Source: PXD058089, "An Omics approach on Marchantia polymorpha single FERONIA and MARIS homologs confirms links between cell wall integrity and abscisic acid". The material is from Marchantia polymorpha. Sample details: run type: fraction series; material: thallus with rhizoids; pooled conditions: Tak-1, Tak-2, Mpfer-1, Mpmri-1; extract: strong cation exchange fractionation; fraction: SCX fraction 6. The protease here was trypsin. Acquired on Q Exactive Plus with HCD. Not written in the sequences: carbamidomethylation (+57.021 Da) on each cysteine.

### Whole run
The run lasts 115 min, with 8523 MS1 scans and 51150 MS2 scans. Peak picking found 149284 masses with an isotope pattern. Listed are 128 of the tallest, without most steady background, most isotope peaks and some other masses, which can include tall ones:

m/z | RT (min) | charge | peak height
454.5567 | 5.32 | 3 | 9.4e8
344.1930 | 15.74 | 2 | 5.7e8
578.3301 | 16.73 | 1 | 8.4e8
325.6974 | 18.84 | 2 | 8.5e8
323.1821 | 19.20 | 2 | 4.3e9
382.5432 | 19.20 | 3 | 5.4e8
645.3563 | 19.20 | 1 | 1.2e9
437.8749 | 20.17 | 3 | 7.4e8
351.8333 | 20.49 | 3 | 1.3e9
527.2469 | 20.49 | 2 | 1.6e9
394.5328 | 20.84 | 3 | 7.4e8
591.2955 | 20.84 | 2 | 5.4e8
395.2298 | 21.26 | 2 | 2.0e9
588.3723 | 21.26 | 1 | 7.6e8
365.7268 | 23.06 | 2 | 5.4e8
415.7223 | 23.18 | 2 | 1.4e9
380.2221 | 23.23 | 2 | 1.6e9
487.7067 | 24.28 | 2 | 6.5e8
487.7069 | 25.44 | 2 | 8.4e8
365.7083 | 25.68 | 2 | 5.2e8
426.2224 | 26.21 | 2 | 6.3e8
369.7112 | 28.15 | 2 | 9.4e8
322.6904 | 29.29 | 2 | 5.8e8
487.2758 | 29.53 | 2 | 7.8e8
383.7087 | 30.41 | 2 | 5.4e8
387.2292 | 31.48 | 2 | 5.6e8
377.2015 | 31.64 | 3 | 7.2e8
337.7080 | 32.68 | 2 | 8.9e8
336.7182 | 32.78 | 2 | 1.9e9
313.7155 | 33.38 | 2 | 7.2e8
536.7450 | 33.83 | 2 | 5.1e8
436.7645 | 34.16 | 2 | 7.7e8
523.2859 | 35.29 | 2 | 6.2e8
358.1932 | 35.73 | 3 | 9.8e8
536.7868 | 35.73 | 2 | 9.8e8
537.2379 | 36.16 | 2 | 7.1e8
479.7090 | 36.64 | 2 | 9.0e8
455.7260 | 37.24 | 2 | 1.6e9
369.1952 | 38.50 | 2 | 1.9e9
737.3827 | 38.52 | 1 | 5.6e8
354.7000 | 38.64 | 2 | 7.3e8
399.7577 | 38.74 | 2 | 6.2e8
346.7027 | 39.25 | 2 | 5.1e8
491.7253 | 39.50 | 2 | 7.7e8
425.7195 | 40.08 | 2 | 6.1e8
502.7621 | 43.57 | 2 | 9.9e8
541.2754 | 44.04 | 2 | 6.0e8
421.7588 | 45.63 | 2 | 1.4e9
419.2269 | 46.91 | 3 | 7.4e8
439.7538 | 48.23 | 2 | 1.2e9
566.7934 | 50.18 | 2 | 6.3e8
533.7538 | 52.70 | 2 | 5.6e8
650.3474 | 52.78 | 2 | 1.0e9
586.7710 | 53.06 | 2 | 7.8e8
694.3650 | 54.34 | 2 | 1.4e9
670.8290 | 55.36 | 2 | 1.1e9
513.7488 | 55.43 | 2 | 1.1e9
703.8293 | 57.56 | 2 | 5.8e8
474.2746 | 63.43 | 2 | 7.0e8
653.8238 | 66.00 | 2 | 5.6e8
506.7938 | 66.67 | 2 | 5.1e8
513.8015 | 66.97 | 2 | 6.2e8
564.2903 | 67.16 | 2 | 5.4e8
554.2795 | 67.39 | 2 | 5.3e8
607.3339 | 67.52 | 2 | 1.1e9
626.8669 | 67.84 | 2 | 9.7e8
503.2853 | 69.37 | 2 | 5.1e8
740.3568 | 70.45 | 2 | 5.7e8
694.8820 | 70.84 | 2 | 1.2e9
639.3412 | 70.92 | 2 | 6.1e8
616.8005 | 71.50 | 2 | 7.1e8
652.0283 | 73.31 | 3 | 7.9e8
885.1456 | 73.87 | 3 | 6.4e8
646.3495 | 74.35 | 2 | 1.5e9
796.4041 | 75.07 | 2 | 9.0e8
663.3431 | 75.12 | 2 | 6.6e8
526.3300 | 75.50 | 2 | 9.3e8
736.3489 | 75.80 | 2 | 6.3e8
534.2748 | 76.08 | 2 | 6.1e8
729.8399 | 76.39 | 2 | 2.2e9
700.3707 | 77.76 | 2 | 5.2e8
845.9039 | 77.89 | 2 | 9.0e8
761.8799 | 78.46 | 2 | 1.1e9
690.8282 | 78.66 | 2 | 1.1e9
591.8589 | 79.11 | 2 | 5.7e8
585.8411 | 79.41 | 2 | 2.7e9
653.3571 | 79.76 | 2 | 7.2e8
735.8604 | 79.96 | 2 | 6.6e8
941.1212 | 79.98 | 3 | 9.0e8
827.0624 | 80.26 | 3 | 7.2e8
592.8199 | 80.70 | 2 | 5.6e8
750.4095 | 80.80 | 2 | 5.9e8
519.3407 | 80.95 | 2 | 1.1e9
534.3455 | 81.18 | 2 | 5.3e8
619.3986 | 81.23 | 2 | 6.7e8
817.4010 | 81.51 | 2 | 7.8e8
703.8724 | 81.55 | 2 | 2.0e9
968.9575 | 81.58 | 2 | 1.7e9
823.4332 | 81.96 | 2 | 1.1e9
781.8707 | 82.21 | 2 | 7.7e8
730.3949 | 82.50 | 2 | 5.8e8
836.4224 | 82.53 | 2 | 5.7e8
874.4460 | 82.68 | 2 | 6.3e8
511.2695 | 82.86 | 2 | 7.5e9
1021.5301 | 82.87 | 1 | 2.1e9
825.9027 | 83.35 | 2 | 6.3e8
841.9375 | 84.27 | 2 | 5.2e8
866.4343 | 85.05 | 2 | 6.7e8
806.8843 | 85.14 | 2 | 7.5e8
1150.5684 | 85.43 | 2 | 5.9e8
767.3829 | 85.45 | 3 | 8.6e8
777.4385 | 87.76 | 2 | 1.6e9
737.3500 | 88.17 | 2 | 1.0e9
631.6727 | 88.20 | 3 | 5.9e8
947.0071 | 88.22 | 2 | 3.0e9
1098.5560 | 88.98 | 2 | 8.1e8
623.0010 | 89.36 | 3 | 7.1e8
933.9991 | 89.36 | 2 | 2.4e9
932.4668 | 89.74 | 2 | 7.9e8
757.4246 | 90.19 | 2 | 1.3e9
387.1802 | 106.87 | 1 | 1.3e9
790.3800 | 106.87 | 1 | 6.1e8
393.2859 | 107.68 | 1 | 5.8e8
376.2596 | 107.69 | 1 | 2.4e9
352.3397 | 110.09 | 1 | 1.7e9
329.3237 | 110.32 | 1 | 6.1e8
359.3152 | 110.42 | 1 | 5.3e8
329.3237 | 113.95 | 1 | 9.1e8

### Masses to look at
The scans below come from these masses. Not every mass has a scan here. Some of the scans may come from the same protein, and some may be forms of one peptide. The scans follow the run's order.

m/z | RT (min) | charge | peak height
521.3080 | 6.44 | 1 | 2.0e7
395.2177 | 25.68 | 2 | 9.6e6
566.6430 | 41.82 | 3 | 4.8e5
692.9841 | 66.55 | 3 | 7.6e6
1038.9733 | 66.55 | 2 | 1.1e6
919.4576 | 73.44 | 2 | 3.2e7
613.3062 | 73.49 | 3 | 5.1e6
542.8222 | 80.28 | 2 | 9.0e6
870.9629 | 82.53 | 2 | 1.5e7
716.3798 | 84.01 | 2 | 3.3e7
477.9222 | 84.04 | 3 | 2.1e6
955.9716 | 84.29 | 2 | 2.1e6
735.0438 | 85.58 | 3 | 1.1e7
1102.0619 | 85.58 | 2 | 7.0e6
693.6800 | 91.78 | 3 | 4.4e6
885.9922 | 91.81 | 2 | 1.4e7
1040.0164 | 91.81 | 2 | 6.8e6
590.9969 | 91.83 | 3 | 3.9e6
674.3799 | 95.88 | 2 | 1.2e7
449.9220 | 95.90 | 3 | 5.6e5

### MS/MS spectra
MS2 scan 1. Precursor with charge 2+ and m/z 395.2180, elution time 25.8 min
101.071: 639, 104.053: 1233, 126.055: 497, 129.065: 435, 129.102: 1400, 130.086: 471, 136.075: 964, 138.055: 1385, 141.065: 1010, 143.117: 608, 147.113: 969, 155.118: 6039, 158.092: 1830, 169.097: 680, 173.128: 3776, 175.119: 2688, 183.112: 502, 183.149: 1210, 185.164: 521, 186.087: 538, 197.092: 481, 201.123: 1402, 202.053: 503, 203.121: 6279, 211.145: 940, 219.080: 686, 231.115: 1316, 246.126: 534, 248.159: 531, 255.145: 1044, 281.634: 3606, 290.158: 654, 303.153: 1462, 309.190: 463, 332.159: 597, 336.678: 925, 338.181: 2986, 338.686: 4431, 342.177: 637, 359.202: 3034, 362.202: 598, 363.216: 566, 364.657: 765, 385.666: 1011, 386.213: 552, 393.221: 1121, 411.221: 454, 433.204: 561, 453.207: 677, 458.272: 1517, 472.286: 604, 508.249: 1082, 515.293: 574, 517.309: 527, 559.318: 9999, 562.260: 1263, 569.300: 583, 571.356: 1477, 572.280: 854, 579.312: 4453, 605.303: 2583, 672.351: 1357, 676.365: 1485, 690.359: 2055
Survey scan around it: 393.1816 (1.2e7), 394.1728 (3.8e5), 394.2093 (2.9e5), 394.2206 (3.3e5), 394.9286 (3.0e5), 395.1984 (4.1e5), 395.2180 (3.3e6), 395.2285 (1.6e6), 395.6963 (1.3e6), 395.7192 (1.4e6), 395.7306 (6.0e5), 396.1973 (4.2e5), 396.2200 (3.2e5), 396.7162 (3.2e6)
Best candidate: VMTVSPR
Confidence in the match: 99%
Fragment annotation: 104.053 immonium M; 158.092 y_1-NH3; 175.119 y_1; 203.121 a_2; 231.115 b_2; 255.145 y_2-NH3; 332.159 b_3; 336.678 y_6-H2O^2+; 342.177 y_3-NH3; 359.202 y_3; 386.213 prec-H2O^2+; 458.272 y_4; 559.318 y_5; 672.351 y_6-H2O; 690.359 y_6

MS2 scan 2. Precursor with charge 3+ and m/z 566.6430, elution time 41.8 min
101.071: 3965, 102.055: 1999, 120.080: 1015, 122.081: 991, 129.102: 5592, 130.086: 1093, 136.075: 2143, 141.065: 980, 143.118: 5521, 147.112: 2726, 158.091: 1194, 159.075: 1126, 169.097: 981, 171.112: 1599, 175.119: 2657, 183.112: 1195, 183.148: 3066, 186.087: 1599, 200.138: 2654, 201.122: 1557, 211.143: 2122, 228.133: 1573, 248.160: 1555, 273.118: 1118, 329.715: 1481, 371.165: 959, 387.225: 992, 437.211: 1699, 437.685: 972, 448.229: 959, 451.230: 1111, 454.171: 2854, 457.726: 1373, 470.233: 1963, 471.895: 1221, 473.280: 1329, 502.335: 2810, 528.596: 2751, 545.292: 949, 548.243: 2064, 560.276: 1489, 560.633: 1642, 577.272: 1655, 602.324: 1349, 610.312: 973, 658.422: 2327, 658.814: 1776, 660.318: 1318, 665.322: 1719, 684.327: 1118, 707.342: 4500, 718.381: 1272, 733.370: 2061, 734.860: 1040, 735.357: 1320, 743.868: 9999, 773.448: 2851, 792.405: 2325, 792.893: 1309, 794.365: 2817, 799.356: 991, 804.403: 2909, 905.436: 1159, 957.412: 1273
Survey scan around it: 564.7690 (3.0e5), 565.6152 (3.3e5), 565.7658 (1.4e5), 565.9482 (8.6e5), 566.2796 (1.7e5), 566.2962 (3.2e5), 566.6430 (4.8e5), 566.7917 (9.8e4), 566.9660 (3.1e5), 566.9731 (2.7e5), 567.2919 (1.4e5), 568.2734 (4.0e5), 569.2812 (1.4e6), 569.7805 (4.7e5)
Best candidate: EGPDKGVELDGVVQKK
Confidence in the match: 90%
Fragment annotation: 101.071 immonium Q; 102.055 a_1; 129.102 y_1-H2O; 130.086 y_1-NH3; 147.112 y_1; 159.075 a_2; 329.715 y_6^2+; 387.225 y_7^2+; 502.335 y_4; 560.633 prec-H2O^3+; 658.422 y_6; 665.322 b_7-H2O; 773.448 y_7; 794.365 b_8-H2O

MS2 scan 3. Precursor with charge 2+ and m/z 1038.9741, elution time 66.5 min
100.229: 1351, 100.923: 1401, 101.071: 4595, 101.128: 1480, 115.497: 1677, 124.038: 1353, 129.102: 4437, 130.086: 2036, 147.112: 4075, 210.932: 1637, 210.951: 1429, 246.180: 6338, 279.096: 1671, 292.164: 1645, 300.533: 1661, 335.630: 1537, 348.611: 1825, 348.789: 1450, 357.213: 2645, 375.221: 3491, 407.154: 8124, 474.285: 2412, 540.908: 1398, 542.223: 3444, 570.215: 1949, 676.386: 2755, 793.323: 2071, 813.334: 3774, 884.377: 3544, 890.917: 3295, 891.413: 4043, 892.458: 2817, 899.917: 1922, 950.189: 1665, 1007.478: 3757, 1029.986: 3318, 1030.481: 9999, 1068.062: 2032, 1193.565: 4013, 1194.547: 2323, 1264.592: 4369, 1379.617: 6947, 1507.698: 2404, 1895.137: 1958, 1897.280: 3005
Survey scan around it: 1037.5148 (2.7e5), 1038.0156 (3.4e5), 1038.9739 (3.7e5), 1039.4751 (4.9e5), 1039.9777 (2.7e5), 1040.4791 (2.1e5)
Best candidate: YDQYKDAWDTDTTVEVK
Confidence in the match: 99%
Fragment annotation: 101.071 immonium Q; 129.102 y_1-H2O; 130.086 y_1-NH3; 147.112 y_1; 246.180 y_2; 279.096 b_2; 292.164 internal YK; 357.213 y_3-H2O; 375.221 y_3; 407.154 b_3; 474.285 y_4; 542.223 a_4; 570.215 b_4; 676.386 y_6; 793.323 b_13-H2O^2+; 813.334 b_6; 884.377 b_7; 890.917 y_15-H2O^2+; 891.413 y_15-NH3^2+; 892.458 y_8; 899.917 y_15^2+; 1007.478 y_9; 1193.565 y_10; 1264.592 y_11; 1379.617 y_12; 1507.698 y_13

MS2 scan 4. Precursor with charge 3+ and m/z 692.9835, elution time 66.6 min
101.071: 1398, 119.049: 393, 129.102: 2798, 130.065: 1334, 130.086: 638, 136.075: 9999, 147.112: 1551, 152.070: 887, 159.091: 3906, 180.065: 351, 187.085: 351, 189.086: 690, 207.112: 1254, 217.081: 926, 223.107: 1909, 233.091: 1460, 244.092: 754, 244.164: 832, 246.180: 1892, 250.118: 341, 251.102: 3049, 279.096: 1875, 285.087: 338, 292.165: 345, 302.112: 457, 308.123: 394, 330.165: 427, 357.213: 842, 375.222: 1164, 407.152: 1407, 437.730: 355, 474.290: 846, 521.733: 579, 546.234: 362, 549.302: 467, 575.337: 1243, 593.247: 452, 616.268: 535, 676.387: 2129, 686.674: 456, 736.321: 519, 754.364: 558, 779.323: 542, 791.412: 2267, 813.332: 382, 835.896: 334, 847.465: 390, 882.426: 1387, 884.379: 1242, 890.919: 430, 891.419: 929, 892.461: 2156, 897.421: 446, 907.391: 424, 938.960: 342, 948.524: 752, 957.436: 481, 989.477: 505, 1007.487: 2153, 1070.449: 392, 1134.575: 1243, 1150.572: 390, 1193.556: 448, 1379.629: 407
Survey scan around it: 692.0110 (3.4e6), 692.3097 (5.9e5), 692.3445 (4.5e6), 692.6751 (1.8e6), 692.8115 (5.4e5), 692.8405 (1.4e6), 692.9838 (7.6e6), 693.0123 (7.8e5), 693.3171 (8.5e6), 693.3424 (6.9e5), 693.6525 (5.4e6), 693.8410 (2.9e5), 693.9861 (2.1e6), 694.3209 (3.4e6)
The same neutral mass as scan 3, at another charge and at about the same time. Recurring here: that scan's y_2, y_3, y_4, y_6, y_8, y_9, y_10 and y_12.
Best candidate: YDQYKDAWDTDTTVEVK
Confidence in the match: 99%
Fragment annotation: 101.071 immonium Q; 129.102 y_1-H2O; 130.086 y_1-NH3; 136.075 immonium Y; 147.112 y_1; 159.091 immonium W; 189.086 internal DT-CO; 217.081 internal DT; 244.092 internal DQ; 246.180 y_2; 251.102 a_2; 279.096 b_2; 292.165 internal YK; 302.112 internal WD; 330.165 internal TVE; 357.213 y_3-H2O; 375.222 y_3; 407.152 b_3; 437.730 y_8-H2O^2+; 474.290 y_4; 575.337 y_5; 593.247 b_9^2+; 676.387 y_6; 754.364 y_13^2+; 791.412 y_7; 813.332 b_6; 835.896 y_14^2+; 884.379 b_7; 890.919 y_15-H2O^2+; 891.419 y_15-NH3^2+; 892.461 y_8; 957.436 y_16^2+; 989.477 y_9-H2O; 1007.487 y_9; 1070.449 b_8; 1193.556 y_10; 1379.629 y_12

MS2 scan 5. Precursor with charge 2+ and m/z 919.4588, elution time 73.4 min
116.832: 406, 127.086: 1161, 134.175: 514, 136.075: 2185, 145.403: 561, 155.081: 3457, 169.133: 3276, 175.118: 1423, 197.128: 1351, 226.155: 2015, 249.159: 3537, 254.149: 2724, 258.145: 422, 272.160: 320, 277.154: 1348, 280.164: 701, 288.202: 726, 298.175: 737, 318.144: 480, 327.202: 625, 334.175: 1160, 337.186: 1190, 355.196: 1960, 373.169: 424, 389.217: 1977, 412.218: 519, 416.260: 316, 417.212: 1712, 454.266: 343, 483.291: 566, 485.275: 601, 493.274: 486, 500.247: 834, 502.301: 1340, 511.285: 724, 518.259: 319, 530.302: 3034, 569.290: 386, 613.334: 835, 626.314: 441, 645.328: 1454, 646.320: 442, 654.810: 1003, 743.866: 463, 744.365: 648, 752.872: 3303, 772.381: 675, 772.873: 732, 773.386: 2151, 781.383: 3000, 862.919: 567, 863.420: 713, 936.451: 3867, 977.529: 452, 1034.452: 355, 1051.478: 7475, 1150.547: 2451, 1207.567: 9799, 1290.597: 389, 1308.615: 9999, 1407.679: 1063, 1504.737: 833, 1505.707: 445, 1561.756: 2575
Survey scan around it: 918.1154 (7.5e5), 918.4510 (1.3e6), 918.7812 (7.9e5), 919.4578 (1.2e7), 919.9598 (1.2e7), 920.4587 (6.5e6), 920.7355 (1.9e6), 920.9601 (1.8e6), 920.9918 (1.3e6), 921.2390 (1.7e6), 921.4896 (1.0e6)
Best candidate: IYGPVTGVDYQDNQLR
Confidence in the match: 99%
Fragment annotation: 127.086 internal GP-CO; 136.075 immonium Y; 155.081 internal GP; 169.133 internal PV-CO; 175.118 y_1; 197.128 internal PV; 249.159 a_2; 254.149 internal GPV; 258.145 internal VTG; 277.154 b_2; 280.164 internal PVT-H2O; 288.202 y_2; 298.175 internal PVT; 318.144 internal YGP; 334.175 b_3; 355.196 internal GPVT; 373.169 internal TGVD; 416.260 y_3; 417.212 internal YGPV; 454.266 internal PVTGV; 569.290 internal PVTGVD; 613.334 b_6-H2O; 645.328 y_5; 654.810 y_11^2+; 743.866 y_13-H2O^2+; 744.365 y_13-NH3^2+; 752.872 y_13^2+; 772.381 y_14-H2O^2+; 772.873 y_14-NH3^2+; 773.386 y_6; 781.383 y_14^2+; 862.919 y_15^2+; 863.420 y_15^2+ M+1; 936.451 y_7; 1034.452 y_8-NH3; 1051.478 y_8; 1150.547 y_9; 1207.567 y_10; 1290.597 b_12-H2O; 1308.615 b_12; 1407.679 y_12; 1504.737 y_13; 1561.756 y_14

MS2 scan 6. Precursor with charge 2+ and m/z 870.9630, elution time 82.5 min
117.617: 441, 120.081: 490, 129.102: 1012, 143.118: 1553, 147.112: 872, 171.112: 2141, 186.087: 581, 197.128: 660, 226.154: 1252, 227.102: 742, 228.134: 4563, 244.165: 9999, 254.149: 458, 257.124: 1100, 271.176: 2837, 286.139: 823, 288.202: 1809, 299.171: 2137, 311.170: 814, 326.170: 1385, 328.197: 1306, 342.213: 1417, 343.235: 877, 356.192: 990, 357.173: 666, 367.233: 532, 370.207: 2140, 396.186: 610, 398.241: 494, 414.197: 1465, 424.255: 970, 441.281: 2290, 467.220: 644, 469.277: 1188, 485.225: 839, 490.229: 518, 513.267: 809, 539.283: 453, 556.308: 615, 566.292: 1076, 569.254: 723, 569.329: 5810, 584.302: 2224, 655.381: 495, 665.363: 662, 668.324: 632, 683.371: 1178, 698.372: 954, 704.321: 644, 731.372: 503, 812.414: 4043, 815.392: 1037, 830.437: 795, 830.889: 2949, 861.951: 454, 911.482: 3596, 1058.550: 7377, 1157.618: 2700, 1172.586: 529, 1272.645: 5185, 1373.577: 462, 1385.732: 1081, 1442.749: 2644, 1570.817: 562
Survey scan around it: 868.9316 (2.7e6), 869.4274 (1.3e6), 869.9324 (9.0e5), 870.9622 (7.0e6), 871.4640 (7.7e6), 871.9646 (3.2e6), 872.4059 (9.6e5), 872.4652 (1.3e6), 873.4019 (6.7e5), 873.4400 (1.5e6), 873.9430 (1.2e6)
Best candidate: VAGAGLDVFVNEPEVPK
Confidence in the match: 99%
Fragment annotation: 120.081 immonium F; 129.102 y_1-H2O; 143.118 a_2; 147.112 y_1; 171.112 b_2; 186.087 internal GAG; 197.128 internal VP; 226.154 y_2-H2O; 227.102 internal EP; 228.134 b_3; 244.165 y_2; 257.124 internal AGAG; 271.176 a_4; 286.139 internal GLD; 299.171 b_4; 326.170 internal PEV; 328.197 a_5; 343.235 y_3; 356.192 b_5; 357.173 internal AGLD; 441.281 a_6; 469.277 b_6; 490.229 internal FVNE; 556.308 a_7; 566.292 b_7-H2O; 569.329 y_5; 584.302 b_7; 665.363 b_8-H2O; 683.371 b_8; 698.372 y_6; 812.414 y_7; 830.437 b_9; 861.951 prec-H2O^2+; 911.482 y_8; 1058.550 y_9; 1157.618 y_10; 1172.586 b_12; 1272.645 y_11; 1385.732 y_12; 1442.749 y_13; 1570.817 y_15

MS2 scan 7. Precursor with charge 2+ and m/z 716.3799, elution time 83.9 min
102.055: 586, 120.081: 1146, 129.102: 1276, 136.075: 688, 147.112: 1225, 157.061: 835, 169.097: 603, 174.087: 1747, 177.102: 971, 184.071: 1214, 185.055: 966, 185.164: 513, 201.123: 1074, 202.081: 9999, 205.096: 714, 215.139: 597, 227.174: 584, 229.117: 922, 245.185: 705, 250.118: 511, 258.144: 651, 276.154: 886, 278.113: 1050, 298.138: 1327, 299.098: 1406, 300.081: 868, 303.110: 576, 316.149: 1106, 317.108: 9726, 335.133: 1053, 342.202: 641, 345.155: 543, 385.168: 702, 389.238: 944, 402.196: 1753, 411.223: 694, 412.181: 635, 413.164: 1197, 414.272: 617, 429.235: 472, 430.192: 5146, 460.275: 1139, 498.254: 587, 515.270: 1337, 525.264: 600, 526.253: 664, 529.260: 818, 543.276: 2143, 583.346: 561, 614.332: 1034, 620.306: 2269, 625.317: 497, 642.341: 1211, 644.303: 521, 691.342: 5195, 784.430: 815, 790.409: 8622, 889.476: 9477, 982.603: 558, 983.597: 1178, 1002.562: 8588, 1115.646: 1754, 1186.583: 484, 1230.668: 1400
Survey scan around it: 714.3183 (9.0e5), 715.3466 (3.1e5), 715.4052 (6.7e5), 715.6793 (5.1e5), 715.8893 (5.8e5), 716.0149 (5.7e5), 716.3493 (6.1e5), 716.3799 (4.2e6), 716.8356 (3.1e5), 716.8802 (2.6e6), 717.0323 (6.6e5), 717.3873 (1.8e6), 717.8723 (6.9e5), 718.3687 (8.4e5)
Best candidate: NSDILVVACALEK
Confidence in the match: 99%
Fragment annotation: 102.055 immonium E; 129.102 y_1-H2O; 147.112 y_1; 174.087 a_2; 184.071 b_2-H2O; 185.055 b_2-NH3; 201.123 internal DI-CO; 202.081 b_2; 227.174 internal IL; 229.117 internal DI; 258.144 y_2-H2O; 276.154 y_2; 298.138 internal SDI-H2O; 299.098 b_3-H2O; 300.081 b_3-NH3; 303.110 internal ACA; 316.149 internal SDI; 317.108 b_3; 342.202 internal DIL; 345.155 internal CAL; 389.238 y_3; 402.196 a_4; 412.181 b_4-H2O; 413.164 b_4-NH3; 429.235 internal SDIL; 430.192 b_4; 460.275 y_4; 525.264 b_5-H2O; 526.253 b_5-NH3; 543.276 b_5; 620.306 y_5; 625.317 b_6-NH3; 642.341 b_6; 691.342 y_6; 790.409 y_7; 889.476 y_8; 1002.562 y_9; 1115.646 y_10; 1230.668 y_11

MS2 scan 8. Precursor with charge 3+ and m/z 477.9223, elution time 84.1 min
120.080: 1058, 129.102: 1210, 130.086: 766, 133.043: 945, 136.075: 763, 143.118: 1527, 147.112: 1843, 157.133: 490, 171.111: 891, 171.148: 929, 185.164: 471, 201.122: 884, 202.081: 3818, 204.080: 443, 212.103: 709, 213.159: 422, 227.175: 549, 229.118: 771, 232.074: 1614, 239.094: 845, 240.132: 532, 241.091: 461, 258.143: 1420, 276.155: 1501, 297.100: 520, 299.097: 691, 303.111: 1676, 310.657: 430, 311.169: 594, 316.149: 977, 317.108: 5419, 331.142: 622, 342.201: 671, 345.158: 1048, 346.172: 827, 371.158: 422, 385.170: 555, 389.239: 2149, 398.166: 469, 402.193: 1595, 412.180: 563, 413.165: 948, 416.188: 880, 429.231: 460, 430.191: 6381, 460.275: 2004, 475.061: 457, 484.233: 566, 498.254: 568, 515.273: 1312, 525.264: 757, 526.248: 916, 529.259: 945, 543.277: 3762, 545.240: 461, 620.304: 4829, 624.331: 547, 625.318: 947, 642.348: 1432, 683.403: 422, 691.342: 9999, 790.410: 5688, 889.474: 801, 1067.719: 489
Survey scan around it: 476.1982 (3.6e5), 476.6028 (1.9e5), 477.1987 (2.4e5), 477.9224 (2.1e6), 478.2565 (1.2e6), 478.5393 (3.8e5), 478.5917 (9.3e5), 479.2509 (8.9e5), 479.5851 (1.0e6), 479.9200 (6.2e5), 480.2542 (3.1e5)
The same neutral mass as scan 7, in a different charge state and at about the same time. Shared peaks include scan 7's y_1, y_2, y_3, y_4, y_5, y_6, y_7 and y_8.
Best candidate: NSDILVVACALEK
Confidence in the match: 99%
Fragment annotation: 129.102 y_1-H2O; 130.086 y_1-NH3; 133.043 immonium C(cam); 143.118 internal VA-CO; 147.112 y_1; 171.111 internal VA; 185.164 internal LV-CO; 201.122 internal DI-CO; 202.081 b_2; 204.080 internal AC-CO; 213.159 internal LV; 227.175 internal IL; 229.118 internal DI; 232.074 internal AC; 258.143 y_2-H2O; 276.155 y_2; 299.097 b_3-H2O; 303.111 internal ACA; 310.657 y_5^2+; 316.149 internal SDI; 317.108 b_3; 331.142 internal VAC; 342.201 internal DIL; 345.158 internal CAL; 346.172 y_6^2+; 389.239 y_3; 412.180 b_4-H2O; 413.165 b_4-NH3; 429.231 internal SDIL; 430.191 b_4; 460.275 y_4; 525.264 b_5-H2O; 526.248 b_5-NH3; 543.277 b_5; 620.304 y_5; 624.331 b_6-H2O; 625.318 b_6-NH3; 642.348 b_6; 691.342 y_6; 790.410 y_7; 889.474 y_8

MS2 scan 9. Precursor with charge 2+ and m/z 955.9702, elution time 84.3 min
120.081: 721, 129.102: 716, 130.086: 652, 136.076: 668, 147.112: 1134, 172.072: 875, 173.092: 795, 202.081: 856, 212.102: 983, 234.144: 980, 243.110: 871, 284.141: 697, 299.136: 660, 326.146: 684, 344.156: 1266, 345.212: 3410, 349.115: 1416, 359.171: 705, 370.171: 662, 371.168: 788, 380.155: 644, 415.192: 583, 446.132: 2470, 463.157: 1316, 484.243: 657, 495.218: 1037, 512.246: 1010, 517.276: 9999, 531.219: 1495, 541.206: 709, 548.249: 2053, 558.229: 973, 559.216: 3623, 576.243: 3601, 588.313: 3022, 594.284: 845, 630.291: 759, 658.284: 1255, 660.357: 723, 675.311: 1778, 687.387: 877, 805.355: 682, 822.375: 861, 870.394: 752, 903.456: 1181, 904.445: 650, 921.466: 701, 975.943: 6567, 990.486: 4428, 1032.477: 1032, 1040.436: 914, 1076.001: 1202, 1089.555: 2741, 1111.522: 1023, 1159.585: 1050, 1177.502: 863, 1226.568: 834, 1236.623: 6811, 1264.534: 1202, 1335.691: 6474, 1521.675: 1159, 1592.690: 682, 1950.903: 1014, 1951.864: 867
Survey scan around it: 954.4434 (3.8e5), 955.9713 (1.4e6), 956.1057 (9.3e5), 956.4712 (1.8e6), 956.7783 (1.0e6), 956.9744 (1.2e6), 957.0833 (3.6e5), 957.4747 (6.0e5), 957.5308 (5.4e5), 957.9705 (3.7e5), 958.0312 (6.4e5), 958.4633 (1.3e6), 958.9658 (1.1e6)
Best candidate: SGGM[+15.9949]NIVFVSSEVAPWSK
Confidence in the match: 99%
Fragment annotation: 120.081 immonium F; 129.102 y_1-H2O; 130.086 y_1-NH3; 147.112 y_1; 202.081 b_3; 234.144 y_2; 284.141 internal PW; 349.115 b_4; 371.168 internal PWS; 446.132 b_5-NH3; 463.157 b_5; 512.246 b_6-CH4SO; 517.276 y_4; 548.249 a_6; 558.229 b_6-H2O; 559.216 b_6-NH3; 576.243 b_6; 588.313 y_5; 658.284 b_7-NH3; 675.311 b_7; 687.387 y_6; 805.355 b_8-NH3; 822.375 b_8; 903.456 y_8; 990.486 y_9; 1089.555 y_10; 1236.623 y_11; 1335.691 y_12

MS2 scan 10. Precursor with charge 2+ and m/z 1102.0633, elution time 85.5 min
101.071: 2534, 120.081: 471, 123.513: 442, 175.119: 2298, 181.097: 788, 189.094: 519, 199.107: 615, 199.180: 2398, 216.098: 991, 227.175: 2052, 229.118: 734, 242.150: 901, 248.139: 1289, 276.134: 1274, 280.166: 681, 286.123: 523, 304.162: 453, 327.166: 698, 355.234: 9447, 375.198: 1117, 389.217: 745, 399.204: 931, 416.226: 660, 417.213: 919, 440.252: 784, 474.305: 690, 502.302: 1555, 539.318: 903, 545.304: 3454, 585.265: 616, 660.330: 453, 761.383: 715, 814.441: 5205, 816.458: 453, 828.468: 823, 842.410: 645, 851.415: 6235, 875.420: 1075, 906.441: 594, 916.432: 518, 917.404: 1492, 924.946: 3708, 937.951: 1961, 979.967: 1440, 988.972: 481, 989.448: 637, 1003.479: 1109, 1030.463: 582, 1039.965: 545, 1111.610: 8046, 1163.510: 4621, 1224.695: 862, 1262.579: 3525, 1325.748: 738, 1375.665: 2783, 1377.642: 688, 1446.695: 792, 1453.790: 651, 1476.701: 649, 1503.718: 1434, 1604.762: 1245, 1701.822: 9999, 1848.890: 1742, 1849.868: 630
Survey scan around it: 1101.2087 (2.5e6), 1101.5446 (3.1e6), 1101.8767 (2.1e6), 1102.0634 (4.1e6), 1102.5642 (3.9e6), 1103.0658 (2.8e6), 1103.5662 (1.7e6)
Best candidate: LIQFPTGALVCQNTDGLAER
Confidence in the match: 99%
Fragment annotation: 101.071 immonium Q; 120.081 immonium F; 175.119 y_1; 181.097 internal PT-H2O; 199.107 internal PT; 199.180 a_2; 216.098 internal NT; 227.175 b_2; 242.150 internal IQ; 248.139 internal QF-CO; 276.134 internal QF; 304.162 y_2; 327.166 internal PTGA; 355.234 b_3; 375.198 y_3; 389.217 internal IQF; 440.252 internal PTGAL; 474.305 a_4; 502.302 b_4; 539.318 internal PTGALV; 545.304 y_5; 660.330 y_6; 761.383 y_7; 828.468 b_8; 842.410 y_16-H2O^2+; 851.415 y_16^2+; 875.420 y_8; 916.432 y_17-NH3^2+; 924.946 y_17^2+; 979.967 y_18-H2O^2+; 988.972 y_18^2+; 1003.479 y_9; 1163.510 y_10; 1262.579 y_11; 1375.665 y_12; 1446.695 y_13; 1503.718 y_14; 1604.762 y_15; 1701.822 y_16; 1848.890 y_17

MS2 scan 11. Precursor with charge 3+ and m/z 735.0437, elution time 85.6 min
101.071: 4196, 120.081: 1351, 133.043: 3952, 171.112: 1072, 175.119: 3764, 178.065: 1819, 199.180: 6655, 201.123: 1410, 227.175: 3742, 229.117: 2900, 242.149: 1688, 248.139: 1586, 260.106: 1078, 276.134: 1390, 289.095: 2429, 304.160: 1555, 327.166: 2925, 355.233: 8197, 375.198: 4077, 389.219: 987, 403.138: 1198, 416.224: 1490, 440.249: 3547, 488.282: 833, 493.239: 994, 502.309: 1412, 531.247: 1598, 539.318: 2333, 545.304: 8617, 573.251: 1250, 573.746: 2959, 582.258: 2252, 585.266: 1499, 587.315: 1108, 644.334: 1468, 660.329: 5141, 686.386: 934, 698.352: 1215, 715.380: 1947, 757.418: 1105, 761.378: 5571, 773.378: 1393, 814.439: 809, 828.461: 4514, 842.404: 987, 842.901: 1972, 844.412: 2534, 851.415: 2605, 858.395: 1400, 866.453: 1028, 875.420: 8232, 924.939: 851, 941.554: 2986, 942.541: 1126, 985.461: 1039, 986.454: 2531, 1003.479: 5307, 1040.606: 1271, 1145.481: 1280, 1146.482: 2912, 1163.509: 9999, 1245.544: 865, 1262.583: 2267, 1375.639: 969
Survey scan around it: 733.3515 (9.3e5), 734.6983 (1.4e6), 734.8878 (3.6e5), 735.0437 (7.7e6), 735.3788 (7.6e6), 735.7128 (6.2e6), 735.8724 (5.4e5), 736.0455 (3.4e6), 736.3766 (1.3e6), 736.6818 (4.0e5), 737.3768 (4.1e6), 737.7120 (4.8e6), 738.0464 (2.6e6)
The same neutral mass as scan 10, in a different charge state and at about the same time. The peaks in common include that scan's y_6, y_7, y_8, y_9, y_10, y_11, y_16^2+ and y_17^2+.
Best candidate: LIQFPTGALVCQNTDGLAER
Confidence in the match: 99%
Fragment annotation: 101.071 immonium Q; 120.081 immonium F; 133.043 immonium C(cam); 171.112 internal GL; 175.119 y_1; 199.180 a_2; 227.175 b_2; 242.149 internal IQ; 248.139 internal QF-CO; 260.106 internal VC; 276.134 internal QF; 289.095 internal CQ; 304.160 y_2; 327.166 internal PTGA; 355.233 b_3; 375.198 y_3; 389.219 internal IQF; 403.138 internal CQN; 440.249 internal PTGAL; 488.282 y_4; 493.239 y_9-H2O^2+; 539.318 internal PTGALV; 545.304 y_5; 573.251 y_10-H2O^2+; 573.746 y_10-NH3^2+; 582.258 y_10^2+; 660.329 y_6; 757.418 b_7; 761.378 y_7; 828.461 b_8; 842.404 y_16-H2O^2+; 842.901 y_16-NH3^2+; 851.415 y_16^2+; 858.395 y_8-NH3; 875.420 y_8; 924.939 y_17^2+; 985.461 y_9-H2O; 986.454 y_9-NH3; 1003.479 y_9; 1040.606 b_10; 1146.482 y_10-NH3; 1163.509 y_10; 1245.544 y_11-NH3; 1262.583 y_11

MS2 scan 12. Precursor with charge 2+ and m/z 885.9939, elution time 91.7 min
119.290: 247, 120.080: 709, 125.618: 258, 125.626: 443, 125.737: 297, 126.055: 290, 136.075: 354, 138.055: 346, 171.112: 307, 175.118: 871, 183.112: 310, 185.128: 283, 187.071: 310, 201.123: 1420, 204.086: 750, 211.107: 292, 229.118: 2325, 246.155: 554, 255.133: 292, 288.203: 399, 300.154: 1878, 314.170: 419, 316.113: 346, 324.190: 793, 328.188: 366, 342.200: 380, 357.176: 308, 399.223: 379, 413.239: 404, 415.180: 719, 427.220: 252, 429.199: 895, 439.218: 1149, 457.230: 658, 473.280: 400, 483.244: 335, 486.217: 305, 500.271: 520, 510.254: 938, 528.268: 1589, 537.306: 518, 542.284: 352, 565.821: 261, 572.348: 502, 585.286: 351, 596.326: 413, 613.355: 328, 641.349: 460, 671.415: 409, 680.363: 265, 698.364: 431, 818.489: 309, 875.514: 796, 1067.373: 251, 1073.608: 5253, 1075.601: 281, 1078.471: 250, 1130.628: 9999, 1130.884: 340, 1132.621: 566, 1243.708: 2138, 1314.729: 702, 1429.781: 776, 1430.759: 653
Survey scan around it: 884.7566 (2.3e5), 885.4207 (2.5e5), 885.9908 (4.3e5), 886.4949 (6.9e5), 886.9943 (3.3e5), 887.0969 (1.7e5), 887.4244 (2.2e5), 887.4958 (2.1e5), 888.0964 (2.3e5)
Best candidate: EVLDALGPTGFVVNIAR
Confidence in the match: 99%
Fragment annotation: 120.080 immonium F; 171.112 internal LG; 175.118 y_1; 185.128 internal AL; 187.071 internal DA; 201.123 a_2; 211.107 b_2-H2O; 229.118 b_2; 246.155 y_2; 300.154 internal LDA; 324.190 b_3-H2O; 328.188 internal VLD; 342.200 b_3; 357.176 internal DALG; 399.223 internal VLDA; 413.239 internal LDAL; 439.218 b_4-H2O; 457.230 b_4; 473.280 y_4; 500.271 a_5; 510.254 b_5-H2O; 528.268 b_5; 537.306 y_10^2+; 565.821 y_11^2+; 572.348 y_5; 613.355 y_12-H2O^2+; 641.349 b_6; 671.415 y_6; 680.363 b_7-H2O; 698.364 b_7; 818.489 y_7; 875.514 y_8; 1073.608 y_10; 1130.628 y_11; 1243.708 y_12; 1314.729 y_13; 1429.781 y_14

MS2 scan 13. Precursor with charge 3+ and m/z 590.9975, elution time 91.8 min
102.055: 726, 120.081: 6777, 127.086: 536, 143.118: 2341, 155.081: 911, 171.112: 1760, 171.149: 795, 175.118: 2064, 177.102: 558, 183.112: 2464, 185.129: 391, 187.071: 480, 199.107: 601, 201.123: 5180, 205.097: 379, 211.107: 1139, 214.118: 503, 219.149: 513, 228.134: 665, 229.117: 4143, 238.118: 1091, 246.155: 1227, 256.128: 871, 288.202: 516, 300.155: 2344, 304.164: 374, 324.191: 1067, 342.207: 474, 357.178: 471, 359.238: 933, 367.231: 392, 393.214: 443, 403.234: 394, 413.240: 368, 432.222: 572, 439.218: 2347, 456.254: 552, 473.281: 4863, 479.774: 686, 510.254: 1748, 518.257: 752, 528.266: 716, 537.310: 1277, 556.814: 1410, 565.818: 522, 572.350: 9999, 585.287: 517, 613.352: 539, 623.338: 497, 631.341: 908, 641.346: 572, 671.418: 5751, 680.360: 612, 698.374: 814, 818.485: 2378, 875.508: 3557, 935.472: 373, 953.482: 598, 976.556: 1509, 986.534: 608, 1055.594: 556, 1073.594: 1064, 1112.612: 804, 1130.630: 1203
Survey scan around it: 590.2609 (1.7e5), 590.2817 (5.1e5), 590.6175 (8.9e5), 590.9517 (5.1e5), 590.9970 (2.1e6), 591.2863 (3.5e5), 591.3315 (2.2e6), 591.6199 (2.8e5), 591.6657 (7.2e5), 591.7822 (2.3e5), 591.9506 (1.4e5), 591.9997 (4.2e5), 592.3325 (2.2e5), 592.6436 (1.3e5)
The same neutral mass as scan 12, at another charge and at about the same time. Recurring here: that scan's y_5, y_6, y_7, y_8, y_10, y_10^2+, y_11 and y_11^2+.
Best candidate: EVLDALGPTGFVVNIAR
Confidence in the match: 99%
Fragment annotation: 102.055 a_1; 120.081 immonium F; 127.086 internal GP-CO; 143.118 internal LG-CO; 155.081 internal GP; 171.112 internal LG; 175.118 y_1; 177.102 internal GF-CO; 185.129 internal AL; 187.071 internal DA; 199.107 internal PT; 201.123 a_2; 205.097 internal GF; 211.107 b_2-H2O; 214.118 internal VN; 228.134 internal NI; 229.117 b_2; 238.118 internal GPT-H2O; 246.155 y_2; 256.128 internal GPT; 300.155 internal LDA; 304.164 internal GFV; 324.191 b_3-H2O; 342.207 b_3; 357.178 internal DALG; 359.238 y_3; 403.234 internal GFVV; 413.240 internal LDAL; 439.218 b_4-H2O; 456.254 y_4-NH3; 473.281 y_4; 479.774 y_9-H2O^2+; 510.254 b_5-H2O; 528.266 b_5; 537.310 y_10^2+; 556.814 y_11-H2O^2+; 565.818 y_11^2+; 572.350 y_5; 613.352 y_12-H2O^2+; 623.338 b_6-H2O; 641.346 b_6; 671.418 y_6; 680.360 b_7-H2O; 698.374 b_7; 818.485 y_7; 875.508 y_8; 935.472 b_10-H2O; 953.482 b_10; 976.556 y_9; 1055.594 y_10-H2O; 1073.594 y_10; 1112.612 y_11-H2O; 1130.630 y_11

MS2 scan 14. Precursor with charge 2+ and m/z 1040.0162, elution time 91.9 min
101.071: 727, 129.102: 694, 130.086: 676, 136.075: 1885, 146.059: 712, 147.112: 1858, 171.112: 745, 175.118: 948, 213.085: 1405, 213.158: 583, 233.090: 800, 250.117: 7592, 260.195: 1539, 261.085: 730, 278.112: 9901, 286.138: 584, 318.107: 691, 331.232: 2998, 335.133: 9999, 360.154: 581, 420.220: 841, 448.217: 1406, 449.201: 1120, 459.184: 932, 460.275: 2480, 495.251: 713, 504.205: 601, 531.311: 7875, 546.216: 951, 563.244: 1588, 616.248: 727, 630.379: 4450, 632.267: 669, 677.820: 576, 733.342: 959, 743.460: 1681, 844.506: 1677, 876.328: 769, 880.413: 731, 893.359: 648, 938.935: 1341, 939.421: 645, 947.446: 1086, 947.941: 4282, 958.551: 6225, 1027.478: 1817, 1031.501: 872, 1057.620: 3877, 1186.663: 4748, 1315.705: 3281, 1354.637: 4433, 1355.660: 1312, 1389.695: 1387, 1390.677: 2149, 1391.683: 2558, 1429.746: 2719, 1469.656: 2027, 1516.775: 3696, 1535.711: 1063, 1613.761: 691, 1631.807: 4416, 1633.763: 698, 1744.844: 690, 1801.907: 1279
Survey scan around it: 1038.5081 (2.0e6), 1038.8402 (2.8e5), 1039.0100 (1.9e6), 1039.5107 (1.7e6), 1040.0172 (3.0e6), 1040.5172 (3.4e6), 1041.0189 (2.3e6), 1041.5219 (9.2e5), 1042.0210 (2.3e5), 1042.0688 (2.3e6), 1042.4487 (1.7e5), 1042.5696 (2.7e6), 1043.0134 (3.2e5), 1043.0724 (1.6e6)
Best candidate: NYGLDSNEEVNTLVAEALK
Confidence in the match: 99%
Fragment annotation: 129.102 y_1-H2O; 130.086 y_1-NH3; 136.075 immonium Y; 147.112 y_1; 171.112 internal GL; 213.158 internal LV; 250.117 a_2; 260.195 y_2; 261.085 b_2-NH3; 278.112 b_2; 286.138 internal GLD; 318.107 b_3-NH3; 331.232 y_3; 335.133 b_3; 420.220 a_4; 448.217 b_4; 449.201 internal YGLD; 460.275 y_4; 531.311 y_5; 546.216 b_5-NH3; 563.244 b_5; 630.379 y_6; 632.267 b_6-H2O; 743.460 y_7; 844.506 y_8; 876.328 b_8-NH3; 893.359 b_8; 958.551 y_9; 1031.501 prec-NH3^2+; 1057.620 y_10; 1186.663 y_11; 1315.705 y_12; 1429.746 y_13; 1516.775 y_14; 1631.807 y_15; 1801.907 y_17

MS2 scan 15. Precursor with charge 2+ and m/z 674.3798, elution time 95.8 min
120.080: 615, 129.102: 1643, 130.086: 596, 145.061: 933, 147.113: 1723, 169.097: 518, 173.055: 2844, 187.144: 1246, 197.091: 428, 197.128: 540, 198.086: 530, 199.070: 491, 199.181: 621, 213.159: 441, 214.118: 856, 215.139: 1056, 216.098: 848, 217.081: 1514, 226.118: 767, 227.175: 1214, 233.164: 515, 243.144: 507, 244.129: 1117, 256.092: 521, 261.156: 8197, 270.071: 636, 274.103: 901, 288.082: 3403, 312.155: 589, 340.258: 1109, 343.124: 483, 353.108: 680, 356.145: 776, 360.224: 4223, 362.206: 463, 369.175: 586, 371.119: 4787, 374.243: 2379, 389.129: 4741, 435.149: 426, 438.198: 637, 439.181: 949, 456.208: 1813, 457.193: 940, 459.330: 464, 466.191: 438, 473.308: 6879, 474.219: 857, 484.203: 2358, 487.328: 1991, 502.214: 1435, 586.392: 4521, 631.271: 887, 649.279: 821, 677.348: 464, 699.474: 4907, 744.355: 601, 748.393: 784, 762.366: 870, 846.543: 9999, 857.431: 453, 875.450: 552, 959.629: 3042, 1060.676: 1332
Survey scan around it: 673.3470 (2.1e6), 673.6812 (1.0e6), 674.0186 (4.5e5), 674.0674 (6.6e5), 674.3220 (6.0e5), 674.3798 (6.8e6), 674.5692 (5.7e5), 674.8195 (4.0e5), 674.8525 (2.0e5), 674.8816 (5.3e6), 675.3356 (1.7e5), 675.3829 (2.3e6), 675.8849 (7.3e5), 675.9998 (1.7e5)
Best candidate: DGDTLFLILVNK
Confidence in the match: 99%
Fragment annotation: 120.080 immonium F; 129.102 y_1-H2O; 130.086 y_1-NH3; 145.061 a_2; 147.113 y_1; 173.055 b_2; 187.144 internal TL-CO; 197.128 internal TL-H2O; 199.070 internal DT-H2O; 199.181 internal LI-CO; 213.159 internal LV; 214.118 internal VN; 215.139 internal TL; 217.081 internal DT; 227.175 internal LI; 243.144 y_2-H2O; 244.129 y_2-NH3; 256.092 internal GDT-H2O; 261.156 y_2; 270.071 b_3-H2O; 274.103 internal GDT; 288.082 b_3; 340.258 internal LIL; 360.224 y_3; 362.206 internal TLF; 371.119 b_4-H2O; 374.243 internal LFL; 389.129 b_4; 473.308 y_4; 474.219 a_5; 484.203 b_5-H2O; 487.328 internal LFLI; 502.214 b_5; 586.392 y_5; 631.271 b_6-H2O; 649.279 b_6; 699.474 y_6; 744.355 b_7-H2O; 762.366 b_7; 846.543 y_7; 857.431 b_8-H2O; 875.450 b_8; 959.629 y_8; 1060.676 y_9

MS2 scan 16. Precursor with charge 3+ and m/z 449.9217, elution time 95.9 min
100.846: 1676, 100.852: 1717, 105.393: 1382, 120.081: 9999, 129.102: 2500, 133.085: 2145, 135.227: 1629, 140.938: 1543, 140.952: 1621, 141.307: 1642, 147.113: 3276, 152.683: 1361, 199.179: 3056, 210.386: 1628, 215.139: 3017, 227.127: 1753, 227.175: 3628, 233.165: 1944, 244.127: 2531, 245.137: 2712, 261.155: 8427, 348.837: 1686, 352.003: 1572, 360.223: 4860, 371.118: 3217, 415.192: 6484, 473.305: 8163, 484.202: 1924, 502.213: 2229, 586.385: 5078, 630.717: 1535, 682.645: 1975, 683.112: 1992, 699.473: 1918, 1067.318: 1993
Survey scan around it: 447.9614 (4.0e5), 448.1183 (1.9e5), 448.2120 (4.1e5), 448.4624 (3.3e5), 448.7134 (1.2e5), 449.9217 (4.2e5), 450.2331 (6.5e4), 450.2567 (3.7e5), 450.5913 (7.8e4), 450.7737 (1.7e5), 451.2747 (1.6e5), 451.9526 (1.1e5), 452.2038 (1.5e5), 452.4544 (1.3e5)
The same neutral mass as scan 15, at another charge and at about the same time. Shared peaks include that scan's b_5, y_1, y_2, y_3, y_4, y_5 and y_6.
Best candidate: DGDTLFLILVNK
Confidence in the match: 99%
Fragment annotation: 120.081 immonium F; 129.102 y_1-H2O; 147.113 y_1; 199.179 internal LI-CO; 215.139 internal TL; 227.175 internal LI; 244.127 y_2-NH3; 261.155 y_2; 360.223 y_3; 371.118 b_4-H2O; 473.305 y_4; 484.202 b_5-H2O; 502.213 b_5; 586.385 y_5; 699.473 y_6

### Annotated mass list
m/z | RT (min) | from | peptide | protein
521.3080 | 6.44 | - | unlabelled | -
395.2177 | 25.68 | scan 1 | VMTVSPR | Starch synthase, chloroplastic/amyloplastic (A0A176WRS2)
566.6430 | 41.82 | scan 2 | EGPDKGVELDGVVQKK | Starch synthase, chloroplastic/amyloplastic (A0A176WRS2)
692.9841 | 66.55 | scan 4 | YDQYKDAWDTDTTVEVK | Starch synthase, chloroplastic/amyloplastic (A0A176WRS2)
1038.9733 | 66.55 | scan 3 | YDQYKDAWDTDTTVEVK | Starch synthase, chloroplastic/amyloplastic (A0A176WRS2)
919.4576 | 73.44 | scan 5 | IYGPVTGVDYQDNQLR | Starch synthase, chloroplastic/amyloplastic (A0A176WRS2)
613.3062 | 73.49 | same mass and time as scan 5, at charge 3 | IYGPVTGVDYQDNQLR | Starch synthase, chloroplastic/amyloplastic (A0A176WRS2)
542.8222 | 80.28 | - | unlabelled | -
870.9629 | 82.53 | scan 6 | VAGAGLDVFVNEPEVPK | D-isomer specific 2-hydroxyacid dehydrogenase NAD-binding domain-containing protein (A0A176W5Q6)
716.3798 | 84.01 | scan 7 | NSDILVVACALEK | D-isomer specific 2-hydroxyacid dehydrogenase NAD-binding domain-containing protein (A0A176W5Q6)
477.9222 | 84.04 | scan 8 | NSDILVVACALEK | D-isomer specific 2-hydroxyacid dehydrogenase NAD-binding domain-containing protein (A0A176W5Q6)
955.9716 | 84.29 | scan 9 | SGGM[+15.9949]NIVFVSSEVAPWSK | Starch synthase, chloroplastic/amyloplastic (A0A176WRS2)
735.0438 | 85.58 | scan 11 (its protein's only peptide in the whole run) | LIQFPTGALVCQNTDGLAER | Thaumatin-like protein (A0A176WTI6) (rests on one peptide)
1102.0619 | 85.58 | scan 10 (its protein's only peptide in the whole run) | LIQFPTGALVCQNTDGLAER | Thaumatin-like protein (A0A176WTI6) (rests on one peptide)
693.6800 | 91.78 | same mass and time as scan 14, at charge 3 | NYGLDSNEEVNTLVAEALK | UspA domain-containing protein (A0A176VP92)
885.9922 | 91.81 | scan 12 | EVLDALGPTGFVVNIAR | D-isomer specific 2-hydroxyacid dehydrogenase NAD-binding domain-containing protein (A0A176W5Q6)
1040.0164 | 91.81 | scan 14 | NYGLDSNEEVNTLVAEALK | UspA domain-containing protein (A0A176VP92)
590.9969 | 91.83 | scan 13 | EVLDALGPTGFVVNIAR | D-isomer specific 2-hydroxyacid dehydrogenase NAD-binding domain-containing protein (A0A176W5Q6)
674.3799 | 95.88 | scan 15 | DGDTLFLILVNK | UspA domain-containing protein (A0A176VP92)
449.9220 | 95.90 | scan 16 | DGDTLFLILVNK | UspA domain-containing protein (A0A176VP92)

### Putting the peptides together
- Scans 1, 2, 3, 4, 5 and 9: 5 peptides of Starch synthase, chloroplastic/amyloplastic (AXG93_1864s1130, A0A176WRS2). These scans cover residues 87-104, 126-149, 189-204 and 338-353 of its 617 residues.
- Scans 6, 7, 8, 12 and 13: 3 peptides of D-isomer specific 2-hydroxyacid dehydrogenase NAD-binding domain-containing protein (AXG93_2490s1580, A0A176W5Q6). These scans cover residues 271-283, 292-308 and 326-342 of its 388 residues.
- Scans 14, 15 and 16: 2 peptides of UspA domain-containing protein (AXG93_2619s1040, A0A176VP92). These scans cover residues 30-41 and 74-92 of its 164 residues.